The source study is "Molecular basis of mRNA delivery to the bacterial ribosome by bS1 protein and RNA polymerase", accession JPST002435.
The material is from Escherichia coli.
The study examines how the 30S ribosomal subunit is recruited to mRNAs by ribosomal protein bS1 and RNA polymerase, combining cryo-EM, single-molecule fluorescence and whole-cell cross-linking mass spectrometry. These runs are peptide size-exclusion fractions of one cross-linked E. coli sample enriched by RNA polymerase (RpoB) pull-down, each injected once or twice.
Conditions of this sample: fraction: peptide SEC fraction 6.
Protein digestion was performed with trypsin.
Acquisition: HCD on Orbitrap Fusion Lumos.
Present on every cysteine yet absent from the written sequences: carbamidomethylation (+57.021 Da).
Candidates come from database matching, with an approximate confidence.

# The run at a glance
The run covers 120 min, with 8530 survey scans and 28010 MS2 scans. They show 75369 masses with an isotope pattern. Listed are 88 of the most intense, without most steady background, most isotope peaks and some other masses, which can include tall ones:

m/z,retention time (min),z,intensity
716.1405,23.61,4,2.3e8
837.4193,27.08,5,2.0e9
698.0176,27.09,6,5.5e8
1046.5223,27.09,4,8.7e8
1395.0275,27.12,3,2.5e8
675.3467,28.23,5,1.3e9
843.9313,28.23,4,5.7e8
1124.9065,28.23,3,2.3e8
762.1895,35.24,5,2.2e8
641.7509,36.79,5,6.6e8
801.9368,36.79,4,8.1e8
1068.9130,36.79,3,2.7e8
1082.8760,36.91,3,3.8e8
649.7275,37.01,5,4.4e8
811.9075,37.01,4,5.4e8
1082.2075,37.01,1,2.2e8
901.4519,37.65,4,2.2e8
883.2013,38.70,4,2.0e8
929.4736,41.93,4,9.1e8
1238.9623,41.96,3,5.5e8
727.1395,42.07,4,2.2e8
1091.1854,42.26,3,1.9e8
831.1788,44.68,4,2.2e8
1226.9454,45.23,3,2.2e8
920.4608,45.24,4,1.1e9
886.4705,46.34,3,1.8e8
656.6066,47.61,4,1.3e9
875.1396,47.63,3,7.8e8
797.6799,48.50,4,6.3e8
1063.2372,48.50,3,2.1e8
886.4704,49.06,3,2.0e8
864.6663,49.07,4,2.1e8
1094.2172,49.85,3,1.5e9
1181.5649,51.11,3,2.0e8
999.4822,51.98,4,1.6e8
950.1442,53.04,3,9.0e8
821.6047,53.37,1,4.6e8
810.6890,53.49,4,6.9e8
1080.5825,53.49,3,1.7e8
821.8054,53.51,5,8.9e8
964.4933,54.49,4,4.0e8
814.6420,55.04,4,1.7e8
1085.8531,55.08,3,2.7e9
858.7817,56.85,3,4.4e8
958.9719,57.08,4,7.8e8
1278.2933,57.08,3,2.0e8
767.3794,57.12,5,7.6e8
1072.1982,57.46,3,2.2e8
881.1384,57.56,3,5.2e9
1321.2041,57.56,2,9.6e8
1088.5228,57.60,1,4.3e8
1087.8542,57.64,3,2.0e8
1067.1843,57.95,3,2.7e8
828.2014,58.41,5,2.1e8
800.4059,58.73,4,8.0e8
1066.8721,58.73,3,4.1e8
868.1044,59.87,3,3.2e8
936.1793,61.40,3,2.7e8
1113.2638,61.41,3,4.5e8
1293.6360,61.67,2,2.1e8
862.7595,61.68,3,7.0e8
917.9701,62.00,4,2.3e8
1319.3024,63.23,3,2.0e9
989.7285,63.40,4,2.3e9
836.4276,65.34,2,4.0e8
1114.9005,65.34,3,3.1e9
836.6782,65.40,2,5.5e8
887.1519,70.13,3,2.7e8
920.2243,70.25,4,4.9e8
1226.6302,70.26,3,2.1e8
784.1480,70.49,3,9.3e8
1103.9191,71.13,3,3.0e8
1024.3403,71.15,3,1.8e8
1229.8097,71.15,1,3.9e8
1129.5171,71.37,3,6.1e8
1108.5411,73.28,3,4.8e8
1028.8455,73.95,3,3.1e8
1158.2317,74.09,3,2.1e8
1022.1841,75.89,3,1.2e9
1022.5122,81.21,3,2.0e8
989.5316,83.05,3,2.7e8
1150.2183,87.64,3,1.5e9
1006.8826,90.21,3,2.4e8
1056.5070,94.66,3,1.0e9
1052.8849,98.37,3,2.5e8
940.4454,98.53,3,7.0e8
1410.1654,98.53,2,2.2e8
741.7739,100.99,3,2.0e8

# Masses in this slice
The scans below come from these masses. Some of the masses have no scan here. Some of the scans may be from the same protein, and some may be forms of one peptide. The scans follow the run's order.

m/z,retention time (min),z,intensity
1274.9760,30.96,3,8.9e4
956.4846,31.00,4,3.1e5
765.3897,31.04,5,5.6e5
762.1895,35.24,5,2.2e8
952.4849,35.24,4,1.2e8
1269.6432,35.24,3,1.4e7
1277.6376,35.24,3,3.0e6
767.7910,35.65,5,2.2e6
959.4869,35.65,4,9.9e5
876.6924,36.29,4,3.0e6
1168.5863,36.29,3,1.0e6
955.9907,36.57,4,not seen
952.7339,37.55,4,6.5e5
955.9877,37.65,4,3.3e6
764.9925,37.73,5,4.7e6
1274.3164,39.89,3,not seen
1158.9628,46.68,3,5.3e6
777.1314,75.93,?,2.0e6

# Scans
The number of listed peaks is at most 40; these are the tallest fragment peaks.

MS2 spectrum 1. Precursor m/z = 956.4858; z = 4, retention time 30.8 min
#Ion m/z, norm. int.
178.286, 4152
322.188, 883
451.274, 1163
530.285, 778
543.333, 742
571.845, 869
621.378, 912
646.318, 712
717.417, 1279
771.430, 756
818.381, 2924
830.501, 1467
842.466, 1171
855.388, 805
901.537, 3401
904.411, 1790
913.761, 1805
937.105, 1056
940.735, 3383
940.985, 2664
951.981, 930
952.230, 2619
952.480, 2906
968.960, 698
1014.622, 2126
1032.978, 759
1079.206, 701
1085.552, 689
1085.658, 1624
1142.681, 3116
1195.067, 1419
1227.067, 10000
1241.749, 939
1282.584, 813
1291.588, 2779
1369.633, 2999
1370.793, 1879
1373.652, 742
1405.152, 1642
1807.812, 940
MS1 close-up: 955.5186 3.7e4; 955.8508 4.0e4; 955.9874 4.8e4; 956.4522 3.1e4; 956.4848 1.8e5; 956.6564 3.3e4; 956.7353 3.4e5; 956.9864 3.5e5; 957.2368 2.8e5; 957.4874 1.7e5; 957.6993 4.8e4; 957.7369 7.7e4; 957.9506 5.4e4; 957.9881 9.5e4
Peaks accounted for: 322.188 y2+ | 530.285 y4+ | 771.430 y6+ | 842.466 y7+ | 1085.552 y9+ | 1807.812 y15+ | 904.411 y15++ | 1032.978 y17++ | 1227.067 y20++ | 818.381 y20+++ | 1291.588 y21++ | 1369.633 y23++ | 1405.152 y24++ | 937.105 y24+++ | 717.417 b7+ | 830.501 b8+ | 901.537 b9+ | 451.274 b9++ | 1014.622 b10+ | 1085.658 b11+ | 543.333 b11++ | 1142.681 b12+ | 571.845 b12++ | 1241.749 b13+ | 621.378 b13++ | 1370.793 b14+ | 1195.067 y20-CH4SO++ | 1282.584 y21-H2O++ | 951.981 p-H2O++++ | 952.230 p-NH3++++ | 646.318 int(PYQEK) | 952.480 p-NH3++++ isotope
First choice: KTSSLSILAIAGVEPYQEKPGEEYM[+15.9949]NEAQLAHFR
How sure: very likely, 90%
Lower-ranked matches: none

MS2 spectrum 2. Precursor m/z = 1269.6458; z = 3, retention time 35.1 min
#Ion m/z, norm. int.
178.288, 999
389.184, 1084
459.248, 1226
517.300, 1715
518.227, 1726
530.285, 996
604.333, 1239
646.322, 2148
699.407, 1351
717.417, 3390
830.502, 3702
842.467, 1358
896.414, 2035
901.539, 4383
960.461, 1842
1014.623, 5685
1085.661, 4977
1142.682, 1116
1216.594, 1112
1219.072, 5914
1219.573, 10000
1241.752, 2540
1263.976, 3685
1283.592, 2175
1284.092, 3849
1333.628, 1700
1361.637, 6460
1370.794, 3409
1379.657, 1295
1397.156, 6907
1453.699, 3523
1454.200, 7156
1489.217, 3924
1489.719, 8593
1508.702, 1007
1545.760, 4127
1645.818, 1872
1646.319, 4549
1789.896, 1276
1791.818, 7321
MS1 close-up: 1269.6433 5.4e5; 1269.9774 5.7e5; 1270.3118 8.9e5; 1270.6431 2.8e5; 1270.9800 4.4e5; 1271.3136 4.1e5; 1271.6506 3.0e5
Compared with scan 1, the neutral mass is about 16.00 Da lighter. The peaks in common include scan 1's b9+, b10+, b11+, b12+, b13+, b14+, y4+ and y7+. Shifted by that mass, divided by the ion's charge: that scan's y15+ to 1791.818, y15++ to 896.414, y20++ to 1219.072, y21++ to 1283.592, y23++ to 1361.637.
Peaks accounted for: 459.248 y3+ | 530.285 y4+ | 842.467 y7+ | 1216.594 y10+ | 1379.657 y11+ | 1508.702 y12+ | 1791.818 y15+ | 896.414 y15++ | 960.461 y16++ | 1219.072 y20++ | 1283.592 y21++ | 1361.637 y23++ | 1397.156 y24++ | 1453.699 y25++ | 1489.217 y26++ | 1545.760 y27++ | 1645.818 y29++ | 517.300 b5+ | 604.333 b6+ | 717.417 b7+ | 830.502 b8+ | 901.539 b9+ | 1014.623 b10+ | 1085.661 b11+ | 1142.682 b12+ | 1241.752 b13+ | 1370.794 b14+ | 699.407 b7-H2O+ | 1263.976 p-NH3+++ | 389.184 int(PYQ) | 518.227 int(EPYQ) | 646.322 int(PYQEK) | 1219.573 y20++ isotope | 1284.092 y21++ isotope | 1454.200 y25++ isotope | 1489.719 y26++ isotope | 1646.319 y29++ isotope
First choice: KTSSLSILAIAGVEPYQEKPGEEYMNEAQLAHFR
How sure: near certain, 98%
Lower-ranked matches: none

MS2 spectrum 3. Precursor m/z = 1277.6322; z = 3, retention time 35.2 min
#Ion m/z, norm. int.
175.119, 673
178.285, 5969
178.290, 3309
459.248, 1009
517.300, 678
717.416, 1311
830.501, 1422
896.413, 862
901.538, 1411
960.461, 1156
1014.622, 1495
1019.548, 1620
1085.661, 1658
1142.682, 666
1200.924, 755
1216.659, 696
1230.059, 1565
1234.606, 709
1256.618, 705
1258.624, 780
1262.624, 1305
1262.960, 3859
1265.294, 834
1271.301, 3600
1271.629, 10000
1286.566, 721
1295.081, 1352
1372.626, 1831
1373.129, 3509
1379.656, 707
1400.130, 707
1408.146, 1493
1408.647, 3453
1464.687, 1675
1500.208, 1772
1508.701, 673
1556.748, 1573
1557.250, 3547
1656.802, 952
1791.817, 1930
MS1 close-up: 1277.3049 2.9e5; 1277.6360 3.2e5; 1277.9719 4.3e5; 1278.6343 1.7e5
Peaks accounted for: 175.119 y1+ | 459.248 y3+ | 1379.656 y11+ | 1508.701 y12+ | 1791.817 y15+ | 896.413 y15++ | 960.461 y16++ | 517.300 b5+ | 717.416 b7+ | 830.501 b8+ | 901.538 b9+ | 1014.622 b10+ | 1085.661 b11+ | 1142.682 b12+ | 1286.566 y21-H2O++ | 1400.130 y24-H2O++ | 1271.629 p-H2O+++
First choice: KTSSLSILAIAGVEPYQEKPGEEYMNEAQLAHFR + an aluminium ion in place of three protons (+23.958 Da) (site open)
How sure: toss-up, 40%
Lower-ranked matches: none

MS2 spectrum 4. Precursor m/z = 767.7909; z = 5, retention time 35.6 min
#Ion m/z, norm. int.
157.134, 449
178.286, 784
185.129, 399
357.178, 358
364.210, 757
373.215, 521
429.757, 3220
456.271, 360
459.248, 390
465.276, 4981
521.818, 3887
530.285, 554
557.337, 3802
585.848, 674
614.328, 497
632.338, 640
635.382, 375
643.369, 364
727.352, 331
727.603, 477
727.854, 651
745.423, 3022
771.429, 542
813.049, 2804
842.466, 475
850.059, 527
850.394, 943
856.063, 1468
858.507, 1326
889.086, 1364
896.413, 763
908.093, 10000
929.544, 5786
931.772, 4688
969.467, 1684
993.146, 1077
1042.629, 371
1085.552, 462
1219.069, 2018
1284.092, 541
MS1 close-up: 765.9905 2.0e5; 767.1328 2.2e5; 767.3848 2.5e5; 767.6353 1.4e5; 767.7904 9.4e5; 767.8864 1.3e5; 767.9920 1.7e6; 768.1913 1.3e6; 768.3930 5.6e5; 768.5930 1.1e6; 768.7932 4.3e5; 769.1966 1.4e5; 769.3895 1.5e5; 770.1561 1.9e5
Peaks accounted for: 459.248 y3+ | 530.285 y4+ | 643.369 y5+ | 771.429 y6+ | 842.466 y7+ | 1085.552 y9+ | 896.413 y15++ | 1219.069 y20++ | 813.049 y20+++ | 856.063 y21+++ | 889.086 y22+++ | 908.093 y23+++ | 931.772 y24+++ | 969.467 y25+++ | 993.146 y26+++ | 521.818 b10++ | 557.337 b11++ | 585.848 b12++ | 635.382 b13++ | 157.134 int(LA-CO) | 185.129 int(LA) | 357.178 int(AGVE)
First choice: [+27.9949]-KTSSLSILAIAGVEPYQEKPGEEYMNEAQLAHFR
How sure: long shot, 15%
Lower-ranked matches: K[+27.9949]TSSLSILAIAGVEPYQEKPGEEYMNEAQLAHFR (long shot, 10%)
Localization is not certain.

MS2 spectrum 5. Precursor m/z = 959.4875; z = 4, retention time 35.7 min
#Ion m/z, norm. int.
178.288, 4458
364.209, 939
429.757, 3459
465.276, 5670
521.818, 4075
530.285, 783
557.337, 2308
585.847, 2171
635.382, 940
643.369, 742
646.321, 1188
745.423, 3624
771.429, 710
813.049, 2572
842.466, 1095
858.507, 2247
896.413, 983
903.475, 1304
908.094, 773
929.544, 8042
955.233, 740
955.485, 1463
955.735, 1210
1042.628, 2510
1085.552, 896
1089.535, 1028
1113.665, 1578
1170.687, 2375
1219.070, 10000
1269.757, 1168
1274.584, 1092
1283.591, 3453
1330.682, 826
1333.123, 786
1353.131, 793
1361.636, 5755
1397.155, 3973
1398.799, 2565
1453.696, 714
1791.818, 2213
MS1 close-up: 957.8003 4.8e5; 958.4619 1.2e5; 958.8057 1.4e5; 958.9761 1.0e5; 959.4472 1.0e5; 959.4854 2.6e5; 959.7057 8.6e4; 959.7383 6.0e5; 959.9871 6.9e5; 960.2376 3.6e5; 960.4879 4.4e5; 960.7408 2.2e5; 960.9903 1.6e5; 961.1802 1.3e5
Peaks accounted for: 530.285 y4+ | 643.369 y5+ | 771.429 y6+ | 842.466 y7+ | 1085.552 y9+ | 1791.818 y15+ | 896.413 y15++ | 1219.070 y20++ | 813.049 y20+++ | 1283.591 y21++ | 1333.123 y22++ | 1361.636 y23++ | 908.094 y23+++ | 1397.155 y24++ | 1453.696 y25++ | 745.423 b7+ | 858.507 b8+ | 429.757 b8++ | 929.544 b9+ | 465.276 b9++ | 1042.628 b10+ | 521.818 b10++ | 1113.665 b11+ | 557.337 b11++ | 1170.687 b12+ | 585.847 b12++ | 1269.757 b13+ | 635.382 b13++ | 1398.799 b14+ | 955.485 b26+++ | 1274.584 y21-H2O++ | 1353.131 y23-NH3++ | 364.209 b7-H2O++ | 955.233 p-NH3++++ | 646.321 int(PYQEK)
First choice: KT[+27.9949]SSLSILAIAGVEPYQEKPGEEYMNEAQLAHFR
How sure: long shot, 10%
Lower-ranked matches: KTS[+27.9949]SLSILAIAGVEPYQEKPGEEYMNEAQLAHFR (long shot, 5%); KTSS[+27.9949]LSILAIAGVEPYQEKPGEEYMNEAQLAHFR (long shot, 5%); KTSSLS[+27.9949]ILAIAGVEPYQEKPGEEYMNEAQLAHFR (long shot, 5%)
Localization is not certain.

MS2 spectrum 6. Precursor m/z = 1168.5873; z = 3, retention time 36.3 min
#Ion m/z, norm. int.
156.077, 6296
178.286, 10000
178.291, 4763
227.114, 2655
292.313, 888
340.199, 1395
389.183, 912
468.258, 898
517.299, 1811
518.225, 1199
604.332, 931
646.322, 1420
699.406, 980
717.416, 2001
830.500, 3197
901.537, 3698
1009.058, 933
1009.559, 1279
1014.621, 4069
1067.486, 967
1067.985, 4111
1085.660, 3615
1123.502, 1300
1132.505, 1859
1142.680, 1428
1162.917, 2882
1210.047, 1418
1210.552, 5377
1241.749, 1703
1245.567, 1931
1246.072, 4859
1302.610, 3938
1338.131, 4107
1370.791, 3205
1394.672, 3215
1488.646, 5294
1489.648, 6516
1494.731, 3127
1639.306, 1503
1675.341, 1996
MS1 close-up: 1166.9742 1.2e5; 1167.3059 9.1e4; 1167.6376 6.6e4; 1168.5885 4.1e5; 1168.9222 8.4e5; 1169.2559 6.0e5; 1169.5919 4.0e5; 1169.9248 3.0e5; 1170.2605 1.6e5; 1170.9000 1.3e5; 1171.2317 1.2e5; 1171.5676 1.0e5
Against scan 2, this peptide measures about 303.18 Da lighter. Recurring here: that scan's b7+, b8+, b9+, b10+, b11+, b12+, b13+ and b14+. Shifted by that mass, divided by the ion's charge: scan 2's y3+ to 156.077 (y1+ here), y4+ to 227.114 (y2+ here), y15+ to 1488.646 (y13+ here), y20++ to 1067.486 (y18++ here), y23++ to 1210.047 (y21++ here).
Peaks accounted for: 156.077 y1+ | 227.114 y2+ | 340.199 y3+ | 468.258 y4+ | 1488.646 y13+ | 1067.486 y18++ | 1210.047 y21++ | 1245.567 y22++ | 517.299 b5+ | 604.332 b6+ | 717.416 b7+ | 830.500 b8+ | 901.537 b9+ | 1014.621 b10+ | 1085.660 b11+ | 1142.680 b12+ | 1241.749 b13+ | 1370.791 b14+ | 699.406 b7-H2O+ | 1162.917 p-NH3+++ | 389.183 int(PYQ) | 518.225 int(EPYQ) | 646.322 int(PYQEK) | 1246.072 y22++ isotope | 1489.648 y13+ isotope
First choice: KTSSLSILAIAGVEPYQEKPGEEYMNEAQLAH
How sure: very likely, 90%
Lower-ranked matches: none

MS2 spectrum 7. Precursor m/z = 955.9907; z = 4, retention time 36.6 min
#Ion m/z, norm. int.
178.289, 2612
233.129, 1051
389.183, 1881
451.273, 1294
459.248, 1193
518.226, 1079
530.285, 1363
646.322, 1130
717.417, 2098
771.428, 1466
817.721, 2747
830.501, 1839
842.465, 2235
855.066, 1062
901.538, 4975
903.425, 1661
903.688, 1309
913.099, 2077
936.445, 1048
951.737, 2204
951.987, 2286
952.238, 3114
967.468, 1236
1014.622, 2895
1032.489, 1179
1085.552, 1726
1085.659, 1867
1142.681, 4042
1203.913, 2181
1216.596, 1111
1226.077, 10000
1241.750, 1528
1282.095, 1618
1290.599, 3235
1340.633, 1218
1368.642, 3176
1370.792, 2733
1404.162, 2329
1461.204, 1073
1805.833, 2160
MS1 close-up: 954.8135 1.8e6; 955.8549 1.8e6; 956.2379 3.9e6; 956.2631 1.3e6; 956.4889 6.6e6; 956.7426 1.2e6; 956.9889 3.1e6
Peaks accounted for: 459.248 y3+ | 530.285 y4+ | 771.428 y6+ | 842.465 y7+ | 1085.552 y9+ | 1216.596 y10+ | 1805.833 y15+ | 903.425 y15++ | 967.468 y16++ | 1226.077 y20++ | 817.721 y20+++ | 1290.599 y21++ | 1368.642 y23++ | 1404.162 y24++ | 936.445 y24+++ | 717.417 b7+ | 830.501 b8+ | 901.538 b9+ | 451.273 b9++ | 1014.622 b10+ | 1085.659 b11+ | 1142.681 b12+ | 1241.750 b13+ | 1370.792 b14+ | 1282.095 y21-NH3++ | 951.737 p-NH3++++ | 389.183 int(PYQ) | 518.226 int(EPYQ) | 646.322 int(PYQEK) | 951.987 p-NH3++++ isotope | 952.238 p-NH3++++ 2nd isotope
First choice: KTSSLSILAIAGVEPYQEKPGEE[+14.0157]YMNEAQLAHFR
How sure: long shot, 20%
Lower-ranked matches: KTSSLSILAIAGVEPYQEKPGE[+14.0157]EYMNEAQLAHFR (long shot, 20%)
Localization is not certain.

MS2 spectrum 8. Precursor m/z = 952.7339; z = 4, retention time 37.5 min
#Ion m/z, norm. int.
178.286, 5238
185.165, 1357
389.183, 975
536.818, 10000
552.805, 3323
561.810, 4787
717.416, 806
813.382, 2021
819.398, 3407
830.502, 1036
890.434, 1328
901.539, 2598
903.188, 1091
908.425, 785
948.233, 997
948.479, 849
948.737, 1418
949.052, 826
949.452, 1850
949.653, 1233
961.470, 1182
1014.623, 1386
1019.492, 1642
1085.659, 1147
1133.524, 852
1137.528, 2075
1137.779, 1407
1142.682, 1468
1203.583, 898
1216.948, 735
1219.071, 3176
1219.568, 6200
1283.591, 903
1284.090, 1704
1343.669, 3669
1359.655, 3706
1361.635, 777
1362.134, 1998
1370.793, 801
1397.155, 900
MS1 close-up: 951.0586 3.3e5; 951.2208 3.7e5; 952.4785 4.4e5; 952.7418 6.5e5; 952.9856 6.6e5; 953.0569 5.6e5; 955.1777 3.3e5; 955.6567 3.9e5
Peaks accounted for: 1219.071 y20++ | 1283.591 y21++ | 1361.635 y23++ | 1397.155 y24++ | 717.416 b7+ | 830.502 b8+ | 901.539 b9+ | 1014.623 b10+ | 1085.659 b11+ | 1142.682 b12+ | 1370.793 b14+ | 948.233 p-NH3++++ | 948.479 p-NH3++++ isotope | 948.737 p-NH3++++ 2nd isotope | 1219.568 y20++ isotope | 1284.090 y21++ isotope | 1362.134 y23++ isotope
First choice: KTSSLSILAIAGVEPYQEKPGEEYMNEAQLAHFR selected as M+1
How sure: toss-up, 55%
Lower-ranked matches: none

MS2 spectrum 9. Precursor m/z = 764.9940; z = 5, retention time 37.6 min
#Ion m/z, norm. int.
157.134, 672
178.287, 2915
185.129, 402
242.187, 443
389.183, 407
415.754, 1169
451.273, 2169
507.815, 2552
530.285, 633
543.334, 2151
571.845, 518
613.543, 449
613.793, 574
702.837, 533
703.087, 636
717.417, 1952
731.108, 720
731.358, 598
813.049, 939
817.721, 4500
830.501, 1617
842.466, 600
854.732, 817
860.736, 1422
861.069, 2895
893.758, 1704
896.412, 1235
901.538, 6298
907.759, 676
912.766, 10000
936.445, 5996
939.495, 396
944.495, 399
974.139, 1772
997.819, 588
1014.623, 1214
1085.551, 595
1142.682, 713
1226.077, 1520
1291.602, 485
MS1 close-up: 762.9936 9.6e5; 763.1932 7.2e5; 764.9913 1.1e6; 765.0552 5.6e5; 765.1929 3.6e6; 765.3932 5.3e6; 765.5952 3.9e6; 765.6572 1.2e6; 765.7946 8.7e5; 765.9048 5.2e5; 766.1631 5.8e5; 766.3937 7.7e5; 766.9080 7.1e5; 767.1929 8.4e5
Peaks accounted for: 530.285 y4+ | 842.466 y7+ | 1085.551 y9+ | 896.412 y15++ | 1226.077 y20++ | 817.721 y20+++ | 860.736 y21+++ | 893.758 y22+++ | 912.766 y23+++ | 936.445 y24+++ | 974.139 y25+++ | 997.819 y26+++ | 717.417 b7+ | 830.501 b8+ | 415.754 b8++ | 901.538 b9+ | 451.273 b9++ | 1014.623 b10+ | 507.815 b10++ | 543.334 b11++ | 1142.682 b12+ | 571.845 b12++ | 157.134 int(LA-CO) | 185.129 int(LA) | 389.183 int(PYQ) | 861.069 y21+++ isotope
First choice: KTSSLSILAIAGVEPYQE[+14.0157]KPGEEYMNEAQLAHFR
How sure: long shot, 30%
Lower-ranked matches: KTSSLSILAIAGVEPYQEK[+14.0157]PGEEYMNEAQLAHFR (long shot, 5%)
Localization is not certain.

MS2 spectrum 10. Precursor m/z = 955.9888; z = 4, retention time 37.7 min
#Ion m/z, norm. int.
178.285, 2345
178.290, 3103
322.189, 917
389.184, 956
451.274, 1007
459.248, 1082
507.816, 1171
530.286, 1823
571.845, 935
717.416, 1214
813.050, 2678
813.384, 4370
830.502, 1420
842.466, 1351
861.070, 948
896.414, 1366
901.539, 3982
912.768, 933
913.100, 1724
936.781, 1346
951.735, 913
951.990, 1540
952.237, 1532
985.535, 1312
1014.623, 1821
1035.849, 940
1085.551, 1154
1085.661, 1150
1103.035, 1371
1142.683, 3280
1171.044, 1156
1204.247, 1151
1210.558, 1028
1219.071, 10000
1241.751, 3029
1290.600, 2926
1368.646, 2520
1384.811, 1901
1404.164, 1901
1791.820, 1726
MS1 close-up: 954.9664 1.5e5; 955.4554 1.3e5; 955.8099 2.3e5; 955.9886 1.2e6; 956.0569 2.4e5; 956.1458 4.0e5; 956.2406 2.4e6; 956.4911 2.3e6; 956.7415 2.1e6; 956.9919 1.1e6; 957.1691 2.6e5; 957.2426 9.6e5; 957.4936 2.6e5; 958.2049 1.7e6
Peaks accounted for: 322.189 y2+ | 459.248 y3+ | 530.286 y4+ | 842.466 y7+ | 1085.551 y9+ | 1791.820 y15+ | 896.414 y15++ | 1219.071 y20++ | 813.050 y20+++ | 1290.600 y21++ | 1368.646 y23++ | 912.768 y23+++ | 1404.164 y24++ | 717.416 b7+ | 830.502 b8+ | 901.539 b9+ | 451.274 b9++ | 1014.623 b10+ | 507.816 b10++ | 1085.661 b11+ | 1142.683 b12+ | 571.845 b12++ | 1241.751 b13+ | 1384.811 b14+ | 1210.558 y20-NH3++ | 951.735 p-NH3++++ | 389.184 int(PYQ) | 813.384 y20+++ isotope | 913.100 y23+++ isotope | 951.990 p-NH3++++ isotope | 952.237 p-NH3++++ 2nd isotope
First choice: KTSSLSILAIAGVE[+14.0157]PYQEKPGEEYMNEAQLAHFR
How sure: toss-up, 40%
Lower-ranked matches: none

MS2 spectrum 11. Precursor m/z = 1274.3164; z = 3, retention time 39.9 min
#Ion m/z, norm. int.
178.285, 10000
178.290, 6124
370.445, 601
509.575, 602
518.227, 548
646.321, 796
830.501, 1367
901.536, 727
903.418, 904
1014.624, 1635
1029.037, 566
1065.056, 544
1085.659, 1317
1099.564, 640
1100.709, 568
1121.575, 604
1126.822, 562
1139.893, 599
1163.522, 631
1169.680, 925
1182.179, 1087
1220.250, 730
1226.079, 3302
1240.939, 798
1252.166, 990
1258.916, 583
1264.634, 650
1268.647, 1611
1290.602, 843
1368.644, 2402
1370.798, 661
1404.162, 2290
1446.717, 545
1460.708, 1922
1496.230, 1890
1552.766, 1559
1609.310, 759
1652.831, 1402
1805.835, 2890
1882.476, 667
Peaks accounted for: 1099.564 y9+ | 1805.835 y15+ | 903.418 y15++ | 1226.079 y20++ | 1290.602 y21++ | 1368.644 y23++ | 1404.162 y24++ | 1460.708 y25++ | 1496.230 y26++ | 1552.766 y27++ | 1609.310 y28++ | 1652.831 y29++ | 830.501 b8+ | 901.536 b9+ | 1014.624 b10+ | 1085.659 b11+ | 1370.798 b14+ | 1268.647 p-NH3+++ | 518.227 int(EPYQ) | 646.321 int(PYQEK)
First choice: KTSSLSILAIAGVEPYQEKPGEEYMNE[+14.0157]AQLAHFR
How sure: long shot, 30%
Lower-ranked matches: none

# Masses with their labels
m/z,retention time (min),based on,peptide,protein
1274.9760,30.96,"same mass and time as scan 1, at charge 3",KTSSLSILAIAGVEPYQEKPGEEYM[+15.9949]NEAQLAHFR,dksA
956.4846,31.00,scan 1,KTSSLSILAIAGVEPYQEKPGEEYM[+15.9949]NEAQLAHFR,dksA
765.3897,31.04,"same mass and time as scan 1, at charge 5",KTSSLSILAIAGVEPYQEKPGEEYM[+15.9949]NEAQLAHFR,dksA
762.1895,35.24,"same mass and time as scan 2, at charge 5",KTSSLSILAIAGVEPYQEKPGEEYMNEAQLAHFR,dksA
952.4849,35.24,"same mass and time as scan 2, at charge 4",KTSSLSILAIAGVEPYQEKPGEEYMNEAQLAHFR,dksA
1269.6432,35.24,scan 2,KTSSLSILAIAGVEPYQEKPGEEYMNEAQLAHFR,dksA
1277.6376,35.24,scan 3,"KTSSLSILAIAGVEPYQEKPGEEYMNEAQLAHFR plus an aluminium ion in place of three protons (+23.958 Da), site not determined (only a guess)","dksA, if the peptide is right"
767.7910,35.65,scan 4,[+27.9949]-KTSSLSILAIAGVEPYQEKPGEEYMNEAQLAHFR (only a guess),"dksA, if the peptide is right"
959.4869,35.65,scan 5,KT[+27.9949]SSLSILAIAGVEPYQEKPGEEYMNEAQLAHFR (only a guess),"dksA, if the peptide is right"
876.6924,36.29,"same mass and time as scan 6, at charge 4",KTSSLSILAIAGVEPYQEKPGEEYMNEAQLAH,dksA
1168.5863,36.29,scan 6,KTSSLSILAIAGVEPYQEKPGEEYMNEAQLAH,dksA
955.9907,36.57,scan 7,KTSSLSILAIAGVEPYQEKPGEE[+14.0157]YMNEAQLAHFR (only a guess),"dksA, if the peptide is right"
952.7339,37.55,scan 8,KTSSLSILAIAGVEPYQEKPGEEYMNEAQLAHFR selected as M+1 (uncertain),"dksA, if the peptide is right"
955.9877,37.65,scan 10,KTSSLSILAIAGVE[+14.0157]PYQEKPGEEYMNEAQLAHFR (only a guess),"dksA, if the peptide is right"
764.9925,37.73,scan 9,KTSSLSILAIAGVEPYQE[+14.0157]KPGEEYMNEAQLAHFR (only a guess),"dksA, if the peptide is right"
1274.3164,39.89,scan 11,KTSSLSILAIAGVEPYQEKPGEEYMNE[+14.0157]AQLAHFR (only a guess),"dksA, if the peptide is right"
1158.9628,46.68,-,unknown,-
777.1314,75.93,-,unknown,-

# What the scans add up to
- Scans 1, 2 and 6: 2 peptides of RNA polymerase-binding transcription factor DksA (dksA, P0ABS3). These scans cover residues 8-41 of its 151 residues. Scans 3, 4, 5, 7, 8, 9, 10 and 11 may belong here too.